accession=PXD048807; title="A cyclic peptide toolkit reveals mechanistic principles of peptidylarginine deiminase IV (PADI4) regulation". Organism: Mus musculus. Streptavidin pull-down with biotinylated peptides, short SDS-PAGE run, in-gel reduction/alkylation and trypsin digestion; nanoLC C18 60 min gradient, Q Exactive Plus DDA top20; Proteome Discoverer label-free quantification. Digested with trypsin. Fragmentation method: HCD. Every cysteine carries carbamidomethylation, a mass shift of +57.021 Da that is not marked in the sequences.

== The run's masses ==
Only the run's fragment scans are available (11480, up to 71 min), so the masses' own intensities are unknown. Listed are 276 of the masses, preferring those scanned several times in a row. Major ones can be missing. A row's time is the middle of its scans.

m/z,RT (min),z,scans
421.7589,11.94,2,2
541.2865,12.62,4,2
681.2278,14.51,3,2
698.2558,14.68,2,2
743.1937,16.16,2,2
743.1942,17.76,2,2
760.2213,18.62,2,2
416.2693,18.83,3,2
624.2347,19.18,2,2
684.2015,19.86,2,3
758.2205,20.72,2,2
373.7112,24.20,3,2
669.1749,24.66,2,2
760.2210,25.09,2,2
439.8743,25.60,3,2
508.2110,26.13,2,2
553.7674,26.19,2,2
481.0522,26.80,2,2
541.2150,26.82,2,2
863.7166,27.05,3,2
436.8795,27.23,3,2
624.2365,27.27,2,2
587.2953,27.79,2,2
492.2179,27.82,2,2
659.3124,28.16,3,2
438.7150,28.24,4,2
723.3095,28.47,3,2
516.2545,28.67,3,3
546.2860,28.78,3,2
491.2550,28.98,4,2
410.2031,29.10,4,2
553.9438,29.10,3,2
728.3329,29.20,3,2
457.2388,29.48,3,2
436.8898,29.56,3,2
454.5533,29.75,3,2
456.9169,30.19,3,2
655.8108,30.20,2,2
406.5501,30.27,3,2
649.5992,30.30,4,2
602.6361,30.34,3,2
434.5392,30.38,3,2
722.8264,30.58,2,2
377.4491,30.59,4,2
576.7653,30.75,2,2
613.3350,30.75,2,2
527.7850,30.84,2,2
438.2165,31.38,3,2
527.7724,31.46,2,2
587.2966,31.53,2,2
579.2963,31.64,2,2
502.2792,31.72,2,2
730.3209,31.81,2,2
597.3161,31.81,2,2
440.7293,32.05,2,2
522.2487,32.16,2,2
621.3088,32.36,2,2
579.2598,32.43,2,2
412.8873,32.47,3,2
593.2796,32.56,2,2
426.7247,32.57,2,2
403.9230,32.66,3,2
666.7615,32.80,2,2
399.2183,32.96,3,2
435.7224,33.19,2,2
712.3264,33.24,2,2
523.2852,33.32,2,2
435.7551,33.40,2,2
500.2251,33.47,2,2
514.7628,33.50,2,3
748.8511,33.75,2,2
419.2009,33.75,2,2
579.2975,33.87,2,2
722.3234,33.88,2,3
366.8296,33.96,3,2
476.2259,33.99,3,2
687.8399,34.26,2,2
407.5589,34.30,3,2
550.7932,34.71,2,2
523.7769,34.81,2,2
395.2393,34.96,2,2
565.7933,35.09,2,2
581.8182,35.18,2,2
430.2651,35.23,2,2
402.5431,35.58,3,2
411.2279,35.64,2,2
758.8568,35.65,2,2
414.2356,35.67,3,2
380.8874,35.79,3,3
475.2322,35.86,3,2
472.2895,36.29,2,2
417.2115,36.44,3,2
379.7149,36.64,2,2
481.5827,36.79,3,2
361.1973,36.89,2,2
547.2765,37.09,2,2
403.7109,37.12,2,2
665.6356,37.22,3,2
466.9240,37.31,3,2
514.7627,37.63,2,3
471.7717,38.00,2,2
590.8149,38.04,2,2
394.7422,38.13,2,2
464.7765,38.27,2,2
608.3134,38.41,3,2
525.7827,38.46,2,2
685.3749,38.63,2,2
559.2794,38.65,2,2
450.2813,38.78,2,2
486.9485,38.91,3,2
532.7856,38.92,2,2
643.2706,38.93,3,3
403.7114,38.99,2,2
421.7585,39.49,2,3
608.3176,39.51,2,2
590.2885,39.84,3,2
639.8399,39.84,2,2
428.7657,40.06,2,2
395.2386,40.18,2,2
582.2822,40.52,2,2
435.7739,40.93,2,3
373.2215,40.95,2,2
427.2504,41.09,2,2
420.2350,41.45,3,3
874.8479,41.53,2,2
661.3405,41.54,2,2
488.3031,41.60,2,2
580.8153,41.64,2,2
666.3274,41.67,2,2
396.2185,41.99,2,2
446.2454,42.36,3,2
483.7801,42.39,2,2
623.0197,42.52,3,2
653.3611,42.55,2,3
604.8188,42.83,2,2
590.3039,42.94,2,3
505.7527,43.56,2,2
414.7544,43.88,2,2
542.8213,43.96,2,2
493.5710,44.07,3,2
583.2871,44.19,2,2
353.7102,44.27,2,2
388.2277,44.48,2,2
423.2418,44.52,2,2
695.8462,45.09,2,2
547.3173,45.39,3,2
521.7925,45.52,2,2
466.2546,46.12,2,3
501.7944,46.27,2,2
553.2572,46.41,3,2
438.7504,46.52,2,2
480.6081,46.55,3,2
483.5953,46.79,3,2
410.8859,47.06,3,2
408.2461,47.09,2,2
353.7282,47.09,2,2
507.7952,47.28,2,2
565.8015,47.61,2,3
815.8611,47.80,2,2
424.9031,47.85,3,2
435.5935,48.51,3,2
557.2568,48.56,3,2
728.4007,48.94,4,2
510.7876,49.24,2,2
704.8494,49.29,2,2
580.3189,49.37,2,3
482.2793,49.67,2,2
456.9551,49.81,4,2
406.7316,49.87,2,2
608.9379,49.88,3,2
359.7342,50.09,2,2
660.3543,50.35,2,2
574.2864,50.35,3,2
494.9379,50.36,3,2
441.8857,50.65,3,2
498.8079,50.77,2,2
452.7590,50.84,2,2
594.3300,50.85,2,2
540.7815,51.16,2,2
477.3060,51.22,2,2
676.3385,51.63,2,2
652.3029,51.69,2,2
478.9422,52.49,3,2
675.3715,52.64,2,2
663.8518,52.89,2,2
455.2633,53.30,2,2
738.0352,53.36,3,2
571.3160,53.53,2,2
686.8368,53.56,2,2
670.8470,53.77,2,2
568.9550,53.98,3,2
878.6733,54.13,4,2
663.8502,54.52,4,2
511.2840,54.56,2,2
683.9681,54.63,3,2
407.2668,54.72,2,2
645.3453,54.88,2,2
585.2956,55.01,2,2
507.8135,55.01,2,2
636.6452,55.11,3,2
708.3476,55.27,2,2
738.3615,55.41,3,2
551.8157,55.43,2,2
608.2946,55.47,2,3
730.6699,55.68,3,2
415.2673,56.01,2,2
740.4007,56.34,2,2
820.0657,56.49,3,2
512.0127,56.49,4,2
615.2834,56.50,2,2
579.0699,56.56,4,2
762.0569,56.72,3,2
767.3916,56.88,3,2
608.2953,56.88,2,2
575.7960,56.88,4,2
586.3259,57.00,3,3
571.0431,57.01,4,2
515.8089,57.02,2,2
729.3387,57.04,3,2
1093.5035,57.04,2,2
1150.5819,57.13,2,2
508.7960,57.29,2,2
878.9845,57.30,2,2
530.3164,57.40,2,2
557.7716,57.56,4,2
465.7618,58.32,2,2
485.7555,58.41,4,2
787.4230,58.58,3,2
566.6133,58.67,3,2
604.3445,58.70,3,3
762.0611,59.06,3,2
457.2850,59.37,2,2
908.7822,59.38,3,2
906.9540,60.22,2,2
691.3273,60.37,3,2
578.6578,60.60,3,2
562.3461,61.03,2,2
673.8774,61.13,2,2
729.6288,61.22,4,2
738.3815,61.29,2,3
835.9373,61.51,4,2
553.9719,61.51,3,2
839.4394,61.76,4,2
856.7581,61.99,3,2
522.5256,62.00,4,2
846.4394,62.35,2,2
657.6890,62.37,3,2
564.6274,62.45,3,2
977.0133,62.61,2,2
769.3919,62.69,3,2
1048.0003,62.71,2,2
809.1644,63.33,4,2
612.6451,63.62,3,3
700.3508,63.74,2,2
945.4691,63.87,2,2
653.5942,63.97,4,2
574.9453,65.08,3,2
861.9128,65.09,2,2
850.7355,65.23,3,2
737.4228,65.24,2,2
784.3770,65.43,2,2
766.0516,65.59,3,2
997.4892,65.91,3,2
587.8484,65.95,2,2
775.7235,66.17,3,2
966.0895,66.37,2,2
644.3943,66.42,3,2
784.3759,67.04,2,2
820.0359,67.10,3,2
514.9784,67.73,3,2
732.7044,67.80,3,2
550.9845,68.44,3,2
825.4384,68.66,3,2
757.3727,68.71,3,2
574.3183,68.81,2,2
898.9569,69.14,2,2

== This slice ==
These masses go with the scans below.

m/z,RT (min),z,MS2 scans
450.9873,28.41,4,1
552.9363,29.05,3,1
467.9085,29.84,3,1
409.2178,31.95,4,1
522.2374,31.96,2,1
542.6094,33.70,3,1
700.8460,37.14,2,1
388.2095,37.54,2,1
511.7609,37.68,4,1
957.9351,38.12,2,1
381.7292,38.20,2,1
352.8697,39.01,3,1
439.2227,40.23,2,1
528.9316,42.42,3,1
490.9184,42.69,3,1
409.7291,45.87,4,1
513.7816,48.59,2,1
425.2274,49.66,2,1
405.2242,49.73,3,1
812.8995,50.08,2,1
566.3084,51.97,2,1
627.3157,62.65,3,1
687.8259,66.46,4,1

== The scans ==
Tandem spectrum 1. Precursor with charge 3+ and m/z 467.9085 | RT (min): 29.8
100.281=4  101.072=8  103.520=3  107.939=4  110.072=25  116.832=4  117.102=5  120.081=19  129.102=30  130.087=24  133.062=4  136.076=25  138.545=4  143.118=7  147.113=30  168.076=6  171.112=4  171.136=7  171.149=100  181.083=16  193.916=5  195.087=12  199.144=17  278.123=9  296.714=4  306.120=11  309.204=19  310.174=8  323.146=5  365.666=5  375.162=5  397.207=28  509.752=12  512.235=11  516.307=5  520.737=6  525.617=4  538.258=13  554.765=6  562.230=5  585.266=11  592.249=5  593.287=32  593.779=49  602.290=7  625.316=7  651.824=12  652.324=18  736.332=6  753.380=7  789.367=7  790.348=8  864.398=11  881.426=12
Interpreted peaks:
147.113: y1
310.174: y2
397.207: y3
512.235: y4
625.316: y5
753.380: y6
881.426: y7
509.752: y8^2+
538.258: y9^2+
602.290: y10^2+
651.824: y11^2+
199.144: b2
129.102: y1-18
130.087: y1-17
864.398: y7-17
593.287: y10-18^2+
593.779: y10-17^2+
171.149: a2
195.087: internal GH
323.146: internal QGH
101.072: immonium Q
110.072: immonium H
136.076: immonium Y
652.324: y11^2+ 13C
Peptide call: VVQGHQQLDSYK
Confidence: high

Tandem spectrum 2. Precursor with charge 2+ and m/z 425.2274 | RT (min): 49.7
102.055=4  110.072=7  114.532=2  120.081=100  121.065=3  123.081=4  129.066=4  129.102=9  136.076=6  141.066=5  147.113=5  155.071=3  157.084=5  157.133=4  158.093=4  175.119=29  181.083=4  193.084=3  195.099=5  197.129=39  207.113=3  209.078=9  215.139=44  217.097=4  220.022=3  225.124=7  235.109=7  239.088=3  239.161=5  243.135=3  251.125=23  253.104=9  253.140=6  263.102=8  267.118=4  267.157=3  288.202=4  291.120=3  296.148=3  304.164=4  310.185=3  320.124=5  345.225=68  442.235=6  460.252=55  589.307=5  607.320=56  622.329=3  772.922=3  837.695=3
Interpreted peaks:
175.119: y1
288.202: y2
345.225: y3
460.252: y4
607.320: y5
304.164: y5^2+
243.135: b2
158.093: y1-17
589.307: y5-18
225.124: b2-18
102.055: a1
215.139: a2
235.109: internal FD-28
263.102: internal FD
320.124: internal FDG
120.081: immonium F
Peptide call: ELFDGLR
Confidence: high

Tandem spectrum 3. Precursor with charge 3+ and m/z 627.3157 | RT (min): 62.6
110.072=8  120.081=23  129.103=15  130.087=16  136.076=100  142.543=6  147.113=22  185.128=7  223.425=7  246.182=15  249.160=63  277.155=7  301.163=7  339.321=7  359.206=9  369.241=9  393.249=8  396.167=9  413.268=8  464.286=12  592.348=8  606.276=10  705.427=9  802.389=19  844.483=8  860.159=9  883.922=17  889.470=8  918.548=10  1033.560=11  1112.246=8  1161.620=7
Interpreted peaks:
147.113: y1
246.182: y2
393.249: y3
464.286: y4
592.348: y5
705.427: y6
918.548: y8
1033.560: y9
802.389: y14^2+
883.922: y15^2+
277.155: b2
129.103: y1-18
130.087: y1-17
249.160: a2
110.072: immonium H
120.081: immonium F
136.076: immonium Y
Peptide call: LYGDNHFDNVLQAFVK
Confidence: high

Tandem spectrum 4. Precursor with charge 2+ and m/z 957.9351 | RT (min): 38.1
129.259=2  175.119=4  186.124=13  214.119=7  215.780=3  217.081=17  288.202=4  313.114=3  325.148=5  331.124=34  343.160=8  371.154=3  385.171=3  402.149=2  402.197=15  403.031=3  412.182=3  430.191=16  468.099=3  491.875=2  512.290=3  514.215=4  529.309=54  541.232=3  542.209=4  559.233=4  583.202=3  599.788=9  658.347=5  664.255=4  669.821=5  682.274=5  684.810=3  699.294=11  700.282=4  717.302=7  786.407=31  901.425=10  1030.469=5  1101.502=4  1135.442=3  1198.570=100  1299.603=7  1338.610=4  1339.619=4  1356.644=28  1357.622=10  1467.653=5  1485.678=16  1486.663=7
Interpreted peaks:
175.119: y1
288.202: y2
529.309: y5
658.347: y6
786.407: y8
901.425: y9
1030.469: y10
1101.502: y11
1198.570: y12
599.788: y12^2+
1299.603: y13
1356.644: y14
1485.678: y15
217.081: b2
331.124: b3
430.191: b4
559.233: b5
717.302: b7
512.290: y5-17
1338.610: y14-18
1339.619: y14-17
669.821: y14-18^2+
1467.653: y15-18
313.114: b3-18
412.182: b4-18
541.232: b5-18
542.209: b5-17
699.294: b7-18
700.282: b7-17
402.197: a4
186.124: internal NV-28
214.119: internal NV
325.148: internal ENV-18
343.160: internal ENV
371.154: internal EPGS
385.171: internal EGTP
Peptide call: SENVEGTPAEDGAEPGSLR
Confidence: high

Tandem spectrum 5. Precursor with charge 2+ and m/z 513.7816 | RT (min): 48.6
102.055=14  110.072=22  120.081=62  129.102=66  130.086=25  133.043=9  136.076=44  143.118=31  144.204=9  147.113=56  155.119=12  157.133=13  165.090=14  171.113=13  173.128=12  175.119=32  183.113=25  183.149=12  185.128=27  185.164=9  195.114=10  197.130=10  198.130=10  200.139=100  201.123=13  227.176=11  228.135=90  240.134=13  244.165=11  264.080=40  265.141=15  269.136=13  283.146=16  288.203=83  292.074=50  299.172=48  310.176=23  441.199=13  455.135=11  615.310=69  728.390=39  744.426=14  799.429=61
Interpreted peaks:
175.119: y1
288.203: y2
615.310: y5
728.390: y6
799.429: y7
228.135: b2
299.172: b3
200.139: a2
157.133: internal LA-28
185.128: internal LA
441.199: internal LPDD
Peptide call: NLALPDDIR
Confidence: high

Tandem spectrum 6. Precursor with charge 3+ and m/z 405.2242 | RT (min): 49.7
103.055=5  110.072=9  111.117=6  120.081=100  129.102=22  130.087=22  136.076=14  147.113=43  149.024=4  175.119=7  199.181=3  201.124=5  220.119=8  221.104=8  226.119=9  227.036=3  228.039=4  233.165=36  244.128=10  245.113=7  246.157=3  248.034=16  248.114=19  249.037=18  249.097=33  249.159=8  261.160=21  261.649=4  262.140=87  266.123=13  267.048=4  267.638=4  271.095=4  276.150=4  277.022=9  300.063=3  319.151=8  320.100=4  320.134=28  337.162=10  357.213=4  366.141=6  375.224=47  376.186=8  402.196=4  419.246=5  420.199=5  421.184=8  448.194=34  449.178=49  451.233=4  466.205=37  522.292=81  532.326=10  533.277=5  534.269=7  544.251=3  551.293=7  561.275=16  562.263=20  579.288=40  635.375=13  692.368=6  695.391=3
Interpreted peaks:
147.113: y1
262.140: y2
375.224: y3
522.292: y4
261.649: y4^2+
635.375: y5
266.123: b2
337.162: b3
466.205: b4
579.288: b5
692.368: b6
129.102: y1-18
130.087: y1-17
244.128: y2-18
245.113: y2-17
357.213: y3-18
248.114: b2-18
249.097: b2-17
319.151: b3-18
320.134: b3-17
448.194: b4-18
449.178: b4-17
561.275: b5-18
562.263: b5-17
551.293: a5
233.165: internal LF-28
261.160: internal LF
376.186: internal FLD
451.233: internal HAEI
110.072: immonium H
120.081: immonium F
Peptide call: QHAEILFLDK
Confidence: high

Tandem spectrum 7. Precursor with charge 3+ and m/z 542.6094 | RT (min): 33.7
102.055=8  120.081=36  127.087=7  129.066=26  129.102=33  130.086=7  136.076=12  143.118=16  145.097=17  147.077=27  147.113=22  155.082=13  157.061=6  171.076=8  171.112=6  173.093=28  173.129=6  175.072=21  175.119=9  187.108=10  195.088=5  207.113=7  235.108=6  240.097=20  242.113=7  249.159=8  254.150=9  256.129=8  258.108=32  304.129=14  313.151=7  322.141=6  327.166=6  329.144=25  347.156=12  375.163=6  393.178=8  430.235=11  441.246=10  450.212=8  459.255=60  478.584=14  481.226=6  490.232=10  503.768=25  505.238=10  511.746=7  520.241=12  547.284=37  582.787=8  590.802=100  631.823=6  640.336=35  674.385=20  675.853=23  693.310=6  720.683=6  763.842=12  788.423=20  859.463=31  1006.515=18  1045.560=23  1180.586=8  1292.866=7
Interpreted peaks:
147.113: y1
459.255: y5
674.385: y7
788.423: y8
859.463: y9
430.235: y9^2+
1006.515: y10
503.768: y10^2+
547.284: y11^2+
1180.586: y12
590.802: y12^2+
640.336: y13^2+
675.853: y14^2+
175.072: b2
347.156: b4
129.102: y1-18
130.086: y1-17
173.093: y4-17^2+
441.246: y5-18
631.823: y13-17^2+
157.061: b2-18
258.108: b3-18
329.144: b4-18
147.077: a2
127.087: internal PG-28
143.118: internal AV-28
155.082: internal PG
171.112: internal AV
187.108: internal VS
207.113: internal SF-28
235.108: internal SF
242.113: internal PGS
304.129: internal SSF-18
313.151: internal PGSA
322.141: internal SSF
393.178: internal SSFA
120.081: immonium F
Peptide call: SSTAVSSFANSKPGSAK
Confidence: high

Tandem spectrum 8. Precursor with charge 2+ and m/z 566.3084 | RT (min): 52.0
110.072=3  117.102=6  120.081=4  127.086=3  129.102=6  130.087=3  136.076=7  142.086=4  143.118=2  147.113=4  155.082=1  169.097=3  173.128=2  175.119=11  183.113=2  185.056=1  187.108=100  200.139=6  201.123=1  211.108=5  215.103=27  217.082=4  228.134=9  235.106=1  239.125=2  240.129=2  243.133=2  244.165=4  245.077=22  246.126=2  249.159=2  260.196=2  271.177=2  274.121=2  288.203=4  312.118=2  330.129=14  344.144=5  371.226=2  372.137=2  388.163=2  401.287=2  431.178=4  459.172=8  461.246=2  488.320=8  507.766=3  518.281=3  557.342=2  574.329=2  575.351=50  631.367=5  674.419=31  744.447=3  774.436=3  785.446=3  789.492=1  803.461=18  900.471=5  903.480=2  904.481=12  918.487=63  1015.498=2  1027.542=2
Interpreted peaks:
147.113: y1
260.196: y2
518.281: y4
631.367: y5
744.447: y6
904.481: y7
228.134: b2
388.163: b3
129.102: y1-18
130.087: y1-17
371.226: y3-18
1015.498: y8-17
507.766: y8-18^2+
211.108: b2-17
200.139: a2
Peptide call: VQCILEELK
Confidence: fairly high
Another precursor seems to contribute: DVDEVSSLLR/2 at m/z 566.80, with y1 175.119, b2 215.103, y2 288.203, b3 330.129, y3 401.287, b4 459.172, y4 488.320, y5 575.351, y6 674.419, y7 803.461, y8 918.487

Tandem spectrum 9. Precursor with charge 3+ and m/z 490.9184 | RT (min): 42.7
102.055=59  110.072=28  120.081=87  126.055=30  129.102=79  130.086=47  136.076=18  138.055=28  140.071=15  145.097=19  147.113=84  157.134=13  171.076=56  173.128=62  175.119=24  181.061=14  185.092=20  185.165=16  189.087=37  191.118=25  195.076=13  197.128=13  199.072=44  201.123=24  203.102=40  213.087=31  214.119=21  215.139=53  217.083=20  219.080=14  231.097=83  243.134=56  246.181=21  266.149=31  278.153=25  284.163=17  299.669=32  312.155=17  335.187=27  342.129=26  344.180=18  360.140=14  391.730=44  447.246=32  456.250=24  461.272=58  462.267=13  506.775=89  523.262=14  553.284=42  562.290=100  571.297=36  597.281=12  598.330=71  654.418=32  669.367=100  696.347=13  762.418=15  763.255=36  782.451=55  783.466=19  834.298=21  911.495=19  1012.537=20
Interpreted peaks:
147.113: y1
246.181: y2
461.272: y4
598.330: y5
299.669: y5^2+
669.367: y6
335.187: y6^2+
782.451: y7
391.730: y7^2+
911.495: y8
456.250: y8^2+
1012.537: y9
506.775: y9^2+
571.297: y10^2+
217.083: b2
129.102: y1-18
130.086: y1-17
447.246: y8-18^2+
562.290: y10-18^2+
199.072: b2-18
312.155: b3-18
102.055: a1
189.087: a2
173.128: internal SL-28
201.123: internal SL
203.102: internal ET-28
213.087: internal ET-18
215.139: internal LE-28
231.097: internal ET
243.134: internal LE
342.129: internal ETE-18
344.180: internal LET
360.140: internal ETE
110.072: immonium H
Peptide call: ESLETEIAHSQVK
Confidence: high

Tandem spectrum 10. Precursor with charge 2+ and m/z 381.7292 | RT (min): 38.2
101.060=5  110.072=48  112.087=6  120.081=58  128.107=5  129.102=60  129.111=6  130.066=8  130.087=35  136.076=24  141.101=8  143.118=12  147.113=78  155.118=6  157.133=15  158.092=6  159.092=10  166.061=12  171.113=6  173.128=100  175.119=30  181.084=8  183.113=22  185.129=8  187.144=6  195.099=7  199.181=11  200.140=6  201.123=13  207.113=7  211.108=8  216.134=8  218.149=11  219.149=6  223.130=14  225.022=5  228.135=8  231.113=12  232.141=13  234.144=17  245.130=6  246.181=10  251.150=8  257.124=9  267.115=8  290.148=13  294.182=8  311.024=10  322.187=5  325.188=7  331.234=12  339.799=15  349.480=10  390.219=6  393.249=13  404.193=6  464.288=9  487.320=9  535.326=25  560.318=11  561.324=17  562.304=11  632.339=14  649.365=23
Interpreted peaks:
147.113: y1
246.181: y2
393.249: y3
464.288: y4
535.326: y5
649.365: y6
325.188: y6^2+
228.135: b2
129.102: y1-18
130.087: y1-17
632.339: y6-17
211.108: b2-17
200.140: a2
257.124: internal NAA
290.148: internal AAF
404.193: internal NAAF
120.081: immonium F
Peptide call: LNAAFVK
Confidence: high

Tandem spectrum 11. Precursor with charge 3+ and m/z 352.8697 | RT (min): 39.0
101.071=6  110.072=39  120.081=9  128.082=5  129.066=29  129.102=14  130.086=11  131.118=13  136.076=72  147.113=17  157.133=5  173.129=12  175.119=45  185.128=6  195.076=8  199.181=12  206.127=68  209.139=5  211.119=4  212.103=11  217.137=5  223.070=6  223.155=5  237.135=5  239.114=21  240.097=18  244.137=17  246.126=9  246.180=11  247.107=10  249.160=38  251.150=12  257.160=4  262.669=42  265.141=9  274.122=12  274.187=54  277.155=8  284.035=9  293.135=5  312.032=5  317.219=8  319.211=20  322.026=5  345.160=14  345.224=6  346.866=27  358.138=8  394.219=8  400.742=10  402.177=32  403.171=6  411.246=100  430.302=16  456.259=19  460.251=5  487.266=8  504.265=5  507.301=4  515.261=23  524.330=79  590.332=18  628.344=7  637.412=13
Interpreted peaks:
175.119: y1
274.187: y2
411.246: y3
206.127: y3^2+
524.330: y4
262.669: y4^2+
637.412: y5
319.211: y5^2+
400.742: y6^2+
257.160: y2-17
394.219: y3-17
507.301: y4-17
456.259: y7-17^2+
239.114: b2-18
240.097: b2-17
402.177: b3-18
515.261: b4-18
628.344: b5-18
101.071: a1
346.866: precursor-18^3+
209.139: internal HV-28
223.155: internal LH-28
237.135: internal HV
249.160: internal YI-28
251.150: internal LH
277.155: internal YI
110.072: immonium H
136.076: immonium Y
Peptide call: QQYILHVR
Confidence: high

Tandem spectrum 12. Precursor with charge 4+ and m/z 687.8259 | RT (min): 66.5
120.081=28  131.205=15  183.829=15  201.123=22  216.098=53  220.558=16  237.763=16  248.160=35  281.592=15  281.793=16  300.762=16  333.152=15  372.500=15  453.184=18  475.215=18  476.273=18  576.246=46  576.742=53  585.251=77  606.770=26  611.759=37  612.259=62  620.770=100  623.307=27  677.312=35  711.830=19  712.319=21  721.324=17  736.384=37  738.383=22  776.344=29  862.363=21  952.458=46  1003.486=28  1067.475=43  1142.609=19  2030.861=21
Interpreted peaks:
248.160: y2
476.273: y4
623.307: y5
736.384: y6
952.458: y8
1067.475: y9
585.251: b10^2+
620.770: b11^2+
677.312: b12^2+
1003.486: y9-64
576.246: b10-18^2+
576.742: b10-17^2+
611.759: b11-18^2+
612.259: b11-17^2+
711.830: b13-18^2+
712.319: b13-17^2+
776.344: b14-17^2+
201.123: internal IS
216.098: internal SQ
Peptide call: QYSHHSSVQDAISQLDSELM[Oxidation]DITK
Confidence: fairly high

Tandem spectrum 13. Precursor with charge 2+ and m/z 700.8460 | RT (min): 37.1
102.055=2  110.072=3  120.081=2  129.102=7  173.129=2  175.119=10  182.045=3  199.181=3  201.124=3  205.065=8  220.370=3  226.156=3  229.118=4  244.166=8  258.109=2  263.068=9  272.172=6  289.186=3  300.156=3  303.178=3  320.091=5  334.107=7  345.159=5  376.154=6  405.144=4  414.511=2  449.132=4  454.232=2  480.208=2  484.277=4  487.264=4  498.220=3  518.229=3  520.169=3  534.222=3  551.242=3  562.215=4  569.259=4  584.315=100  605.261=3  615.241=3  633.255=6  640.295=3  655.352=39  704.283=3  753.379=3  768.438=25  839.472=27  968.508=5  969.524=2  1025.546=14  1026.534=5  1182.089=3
Interpreted peaks:
175.119: y1
303.178: y2
487.264: y4
584.315: y5
655.352: y6
768.438: y7
839.472: y8
968.508: y9
1025.546: y10
229.118: b2
376.154: b3
562.215: b5
633.255: b6
498.220: b5-64
569.259: b6-64
615.241: b6-18
753.379: b8-64
201.124: a2
534.222: a5
605.261: a6
205.065: internal M[Oxidation]G
258.109: internal GEA
263.068: internal DM[Oxidation]
320.091: internal DM[Oxidation]G
334.107: internal M[Oxidation]GE
405.144: internal M[Oxidation]GEA
449.132: internal DM[Oxidation]GE
102.055: immonium E
Peptide call: LDM[Oxidation]GEALAPPSQR
Confidence: high

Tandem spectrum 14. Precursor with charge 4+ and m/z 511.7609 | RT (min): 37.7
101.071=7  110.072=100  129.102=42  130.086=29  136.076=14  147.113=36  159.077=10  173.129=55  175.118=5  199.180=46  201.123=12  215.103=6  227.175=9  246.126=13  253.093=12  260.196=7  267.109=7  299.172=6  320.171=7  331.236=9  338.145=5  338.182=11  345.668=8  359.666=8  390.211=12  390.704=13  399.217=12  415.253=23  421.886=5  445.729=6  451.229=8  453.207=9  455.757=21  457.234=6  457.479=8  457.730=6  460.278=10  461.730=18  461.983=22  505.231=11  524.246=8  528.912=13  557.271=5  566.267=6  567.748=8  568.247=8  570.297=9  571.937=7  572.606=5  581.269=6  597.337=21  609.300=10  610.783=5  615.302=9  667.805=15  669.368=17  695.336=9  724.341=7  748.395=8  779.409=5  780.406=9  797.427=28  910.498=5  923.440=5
Interpreted peaks:
147.113: y1
260.196: y2
331.236: y3
460.278: y4
597.337: y5
299.172: y5^2+
421.886: y11^3+
615.302: y17^3+
461.730: y17^4+
201.123: b2
338.182: b3
453.207: b4
524.246: b5
610.783: b12^2+
667.805: b13^2+
724.341: b14^2+
528.912: b15^3+
571.937: b16^3+
129.102: y1-18
130.086: y1-17
695.336: y13-18^2+
320.171: b3-18
173.129: a2
253.093: internal HD
267.109: internal HE
338.145: internal HEA
451.229: internal IHEA
110.072: immonium H
461.983: y17^4+ 13C
Peptide call: SLHDALSGHTSNNIHEAIK
Confidence: high

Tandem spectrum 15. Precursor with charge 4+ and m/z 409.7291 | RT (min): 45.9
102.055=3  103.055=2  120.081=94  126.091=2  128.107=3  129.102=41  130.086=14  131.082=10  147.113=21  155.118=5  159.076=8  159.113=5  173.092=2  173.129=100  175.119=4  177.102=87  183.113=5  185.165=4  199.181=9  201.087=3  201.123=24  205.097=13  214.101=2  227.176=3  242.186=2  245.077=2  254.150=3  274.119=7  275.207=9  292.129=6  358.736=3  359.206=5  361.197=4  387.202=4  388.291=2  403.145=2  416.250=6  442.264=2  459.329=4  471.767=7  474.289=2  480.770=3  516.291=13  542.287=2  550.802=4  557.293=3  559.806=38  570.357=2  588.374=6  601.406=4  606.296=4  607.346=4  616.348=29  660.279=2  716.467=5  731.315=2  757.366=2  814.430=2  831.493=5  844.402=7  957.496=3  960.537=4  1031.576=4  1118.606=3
Interpreted peaks:
147.113: y1
275.207: y2
388.291: y3
459.329: y4
588.374: y5
716.467: y6
358.736: y6^2+
831.493: y7
416.250: y7^2+
960.537: y8
480.770: y8^2+
1031.576: y9
516.291: y9^2+
1118.606: y10
559.806: y10^2+
616.348: y11^2+
205.097: b2
292.129: b3
129.102: y1-18
130.086: y1-17
570.357: y5-18
471.767: y8-18^2+
550.802: y10-18^2+
607.346: y11-18^2+
274.119: b3-18
387.202: b4-18
177.102: a2
131.082: internal SA-28
159.076: internal SA
173.092: internal AE-28
173.129: internal SL-28
183.113: internal SL-18
199.181: internal LL-28
201.087: internal AE
201.123: internal SL
227.176: internal LL
242.186: internal LK
245.077: internal ED
403.145: internal SAED
442.264: internal KEAL
102.055: immonium E
120.081: immonium F
Peptide call: GFSLLSAEDKEALKK
Confidence: high

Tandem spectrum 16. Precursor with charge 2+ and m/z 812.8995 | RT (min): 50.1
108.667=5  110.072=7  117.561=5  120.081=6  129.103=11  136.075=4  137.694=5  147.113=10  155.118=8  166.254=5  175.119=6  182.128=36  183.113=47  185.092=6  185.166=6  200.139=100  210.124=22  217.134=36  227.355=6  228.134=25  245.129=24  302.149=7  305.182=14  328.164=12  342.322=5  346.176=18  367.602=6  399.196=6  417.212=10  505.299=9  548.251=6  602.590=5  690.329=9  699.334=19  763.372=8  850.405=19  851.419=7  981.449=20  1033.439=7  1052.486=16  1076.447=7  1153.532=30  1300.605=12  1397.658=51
Interpreted peaks:
147.113: y1
305.182: y3
505.299: y5
763.372: y7
850.405: y8
981.449: y9
1052.486: y10
1153.532: y11
1300.605: y12
1397.658: y13
699.334: y13^2+
228.134: b2
129.103: y1-18
690.329: y13-18^2+
210.124: b2-18
200.139: a2
217.134: internal PF-28
245.129: internal PF
328.164: internal PFT-18
346.176: internal PFT
417.212: internal PFTA
548.251: internal PFTAM
120.081: immonium F
Peptide call: QVPFTAMSEESISAK
Confidence: high

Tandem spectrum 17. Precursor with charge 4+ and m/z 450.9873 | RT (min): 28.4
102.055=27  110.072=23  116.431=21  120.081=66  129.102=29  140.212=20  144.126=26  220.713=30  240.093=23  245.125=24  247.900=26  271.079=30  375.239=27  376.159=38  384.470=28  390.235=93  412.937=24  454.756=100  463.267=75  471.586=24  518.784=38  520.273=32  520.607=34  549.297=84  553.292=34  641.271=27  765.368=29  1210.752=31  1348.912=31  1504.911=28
Interpreted peaks:
375.239: y3
549.297: y5
765.368: y7
390.235: b7^2+
454.756: b8^2+
518.784: b9^2+
245.125: y2-17
553.292: b10-18^2+
102.055: immonium E
Peptide call: RRPLAANEQSESSLSR
Confidence: fairly high

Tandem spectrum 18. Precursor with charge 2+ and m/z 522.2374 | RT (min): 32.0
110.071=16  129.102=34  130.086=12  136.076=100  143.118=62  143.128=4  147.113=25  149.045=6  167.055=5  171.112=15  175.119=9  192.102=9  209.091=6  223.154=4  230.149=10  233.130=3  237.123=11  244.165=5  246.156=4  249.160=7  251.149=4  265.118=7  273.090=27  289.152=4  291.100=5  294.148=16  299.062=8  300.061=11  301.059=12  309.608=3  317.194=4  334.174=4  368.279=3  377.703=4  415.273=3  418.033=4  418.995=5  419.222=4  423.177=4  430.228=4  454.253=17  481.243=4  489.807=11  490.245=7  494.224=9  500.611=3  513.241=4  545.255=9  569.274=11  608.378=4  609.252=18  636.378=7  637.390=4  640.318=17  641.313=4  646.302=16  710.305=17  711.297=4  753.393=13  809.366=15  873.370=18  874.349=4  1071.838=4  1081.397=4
Interpreted peaks:
147.113: y1
294.148: y2
494.224: y4
609.252: y5
710.305: y6
873.370: y7
171.112: b2
334.174: b3
129.102: y1-18
130.086: y1-17
230.149: y2-64
430.228: y4-64
545.255: y5-64
646.302: y6-64
809.366: y7-64
143.118: a2
513.241: precursor-18^2+
237.123: internal YT-28
265.118: internal YT
136.076: immonium Y
Peptide call: GLYTDAEM[Oxidation]K
Confidence: high

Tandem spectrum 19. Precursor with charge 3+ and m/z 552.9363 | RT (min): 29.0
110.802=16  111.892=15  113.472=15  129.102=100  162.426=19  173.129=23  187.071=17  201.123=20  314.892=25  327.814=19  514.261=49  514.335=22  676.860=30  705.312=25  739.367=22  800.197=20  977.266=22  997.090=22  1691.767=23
Interpreted peaks:
705.312: y6
514.261: b5
739.367: b7
Peptide call: KGDNVPQVNGENTER
Confidence: low

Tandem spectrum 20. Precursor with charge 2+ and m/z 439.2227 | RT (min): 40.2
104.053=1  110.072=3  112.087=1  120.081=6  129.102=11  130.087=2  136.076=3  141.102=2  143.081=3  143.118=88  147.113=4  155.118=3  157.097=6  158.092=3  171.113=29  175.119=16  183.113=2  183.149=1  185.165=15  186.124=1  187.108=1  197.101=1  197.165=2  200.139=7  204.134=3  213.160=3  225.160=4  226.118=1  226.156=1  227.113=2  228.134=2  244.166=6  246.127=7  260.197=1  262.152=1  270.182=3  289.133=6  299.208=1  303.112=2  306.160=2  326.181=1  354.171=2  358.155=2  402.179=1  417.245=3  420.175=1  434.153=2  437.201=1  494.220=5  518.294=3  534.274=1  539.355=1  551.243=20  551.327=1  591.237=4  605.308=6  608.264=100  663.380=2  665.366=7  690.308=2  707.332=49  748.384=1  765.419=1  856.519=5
Interpreted peaks:
175.119: y1
306.160: y2
437.201: y3
494.220: y4
551.243: y5
608.264: y6
707.332: y7
354.171: y7^2+
171.113: b2
270.182: b3
158.092: y1-17
289.133: y2-17
420.175: y3-17
591.237: y6-17
690.308: y7-17
143.118: a2
129.102: internal VG-28
157.097: internal VG
185.165: internal IV-28
213.160: internal IV
303.112: internal GGGM
104.053: immonium M
112.087: immonium R-17
Peptide call: GIVGGGMMR
Confidence: high

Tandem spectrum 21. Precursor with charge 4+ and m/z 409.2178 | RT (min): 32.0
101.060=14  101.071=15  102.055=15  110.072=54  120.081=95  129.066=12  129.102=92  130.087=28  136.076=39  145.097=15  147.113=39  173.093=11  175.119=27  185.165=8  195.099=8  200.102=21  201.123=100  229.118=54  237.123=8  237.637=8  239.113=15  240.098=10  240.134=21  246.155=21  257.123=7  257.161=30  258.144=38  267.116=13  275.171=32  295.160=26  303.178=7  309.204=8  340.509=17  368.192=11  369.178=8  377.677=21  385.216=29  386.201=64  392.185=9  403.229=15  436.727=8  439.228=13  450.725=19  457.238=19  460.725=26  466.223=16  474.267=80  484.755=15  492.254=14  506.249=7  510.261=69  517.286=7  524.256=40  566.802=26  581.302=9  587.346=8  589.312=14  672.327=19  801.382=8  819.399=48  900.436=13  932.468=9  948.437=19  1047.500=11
Interpreted peaks:
147.113: y1
275.171: y2
403.229: y3
474.267: y4
237.637: y4^2+
587.346: y5
229.118: b2
386.201: b6^2+
900.436: b7
450.725: b7^2+
1047.500: b8
524.256: b8^2+
129.102: y1-18
130.087: y1-17
257.161: y2-18
258.144: y2-17
385.216: y3-18
457.238: y4-17
201.123: a2
200.102: internal AQ
257.123: internal QQ
101.071: immonium Q
102.055: immonium E
120.081: immonium F
Peptide call: VEKEREEFLAQQK
Confidence: high

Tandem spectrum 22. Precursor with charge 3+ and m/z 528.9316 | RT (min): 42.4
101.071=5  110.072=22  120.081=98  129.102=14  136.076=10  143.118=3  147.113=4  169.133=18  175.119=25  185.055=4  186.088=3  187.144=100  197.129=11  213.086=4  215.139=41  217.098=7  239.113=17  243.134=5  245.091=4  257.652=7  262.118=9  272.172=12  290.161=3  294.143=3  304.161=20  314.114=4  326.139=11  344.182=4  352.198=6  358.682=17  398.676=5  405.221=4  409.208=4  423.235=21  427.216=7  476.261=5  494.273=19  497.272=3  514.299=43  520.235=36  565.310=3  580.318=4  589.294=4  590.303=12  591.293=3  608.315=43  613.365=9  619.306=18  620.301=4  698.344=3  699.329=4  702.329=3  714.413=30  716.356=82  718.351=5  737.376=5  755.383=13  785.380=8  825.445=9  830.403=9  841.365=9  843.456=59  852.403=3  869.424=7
Interpreted peaks:
175.119: y1
304.161: y2
520.235: y4
619.306: y5
716.356: y6
358.682: y6^2+
830.403: y7
239.113: b2
352.198: b3
423.235: b4
494.273: b5
608.315: b6
755.383: b7
869.424: b8
698.344: y6-18
699.329: y6-17
405.221: b4-18
476.261: b5-18
590.303: b6-18
591.293: b6-17
737.376: b7-18
852.403: b8-17
580.318: a6
169.133: internal PV-28
186.088: internal AN
187.144: internal TL-28
197.129: internal PV
215.139: internal TL
262.118: internal NF
110.072: immonium H
120.081: immonium F
Peptide call: HTLAANFNPVSEER
Confidence: high

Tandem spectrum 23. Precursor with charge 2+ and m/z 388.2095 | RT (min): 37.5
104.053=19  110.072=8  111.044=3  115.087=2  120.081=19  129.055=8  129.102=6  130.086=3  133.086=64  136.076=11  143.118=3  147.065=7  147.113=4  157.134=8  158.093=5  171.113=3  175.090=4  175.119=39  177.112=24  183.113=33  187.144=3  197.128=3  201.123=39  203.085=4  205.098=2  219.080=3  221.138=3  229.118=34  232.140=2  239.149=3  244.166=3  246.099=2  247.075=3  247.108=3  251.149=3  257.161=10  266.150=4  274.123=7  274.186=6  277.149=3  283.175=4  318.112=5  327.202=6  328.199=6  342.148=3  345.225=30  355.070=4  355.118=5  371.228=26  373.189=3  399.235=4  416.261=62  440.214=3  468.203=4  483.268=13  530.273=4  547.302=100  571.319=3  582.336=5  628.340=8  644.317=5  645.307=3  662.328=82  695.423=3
Interpreted peaks:
175.119: y1
274.186: y2
345.225: y3
416.261: y4
547.302: y5
662.328: y6
229.118: b2
158.093: y1-17
257.161: y2-17
328.199: y3-17
399.235: y4-17
530.273: y5-17
644.317: y6-18
645.307: y6-17
342.148: b3-18
201.123: a2
143.118: internal AV-28
171.113: internal AV
175.090: internal MA-28
203.085: internal MA
219.080: internal DM-28
247.075: internal DM
274.123: internal MAA
318.112: internal DMA
373.189: internal MAAV
104.053: immonium M
Peptide call: LDMAAVR
Confidence: high

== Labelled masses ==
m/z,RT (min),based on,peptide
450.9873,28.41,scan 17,RRPLAANEQSESSLSR
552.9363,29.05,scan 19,KGDNVPQVNGENTER (uncertain)
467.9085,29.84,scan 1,VVQGHQQLDSYK
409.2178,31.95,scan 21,VEKEREEFLAQQK
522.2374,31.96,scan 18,GLYTDAEM[Oxidation]K
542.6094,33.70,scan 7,SSTAVSSFANSKPGSAK
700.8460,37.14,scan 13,LDM[Oxidation]GEALAPPSQR
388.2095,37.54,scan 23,LDMAAVR
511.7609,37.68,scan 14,SLHDALSGHTSNNIHEAIK
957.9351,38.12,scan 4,SENVEGTPAEDGAEPGSLR
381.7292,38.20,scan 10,LNAAFVK
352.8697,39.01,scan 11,QQYILHVR
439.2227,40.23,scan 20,GIVGGGMMR
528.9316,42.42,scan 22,HTLAANFNPVSEER
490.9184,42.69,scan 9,ESLETEIAHSQVK
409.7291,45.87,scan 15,GFSLLSAEDKEALKK
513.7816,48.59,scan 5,NLALPDDIR
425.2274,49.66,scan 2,ELFDGLR
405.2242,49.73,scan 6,QHAEILFLDK
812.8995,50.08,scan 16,QVPFTAMSEESISAK
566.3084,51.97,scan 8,VQCILEELK
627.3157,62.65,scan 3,LYGDNHFDNVLQAFVK
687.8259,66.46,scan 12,QYSHHSSVQDAISQLDSELM[Oxidation]DITK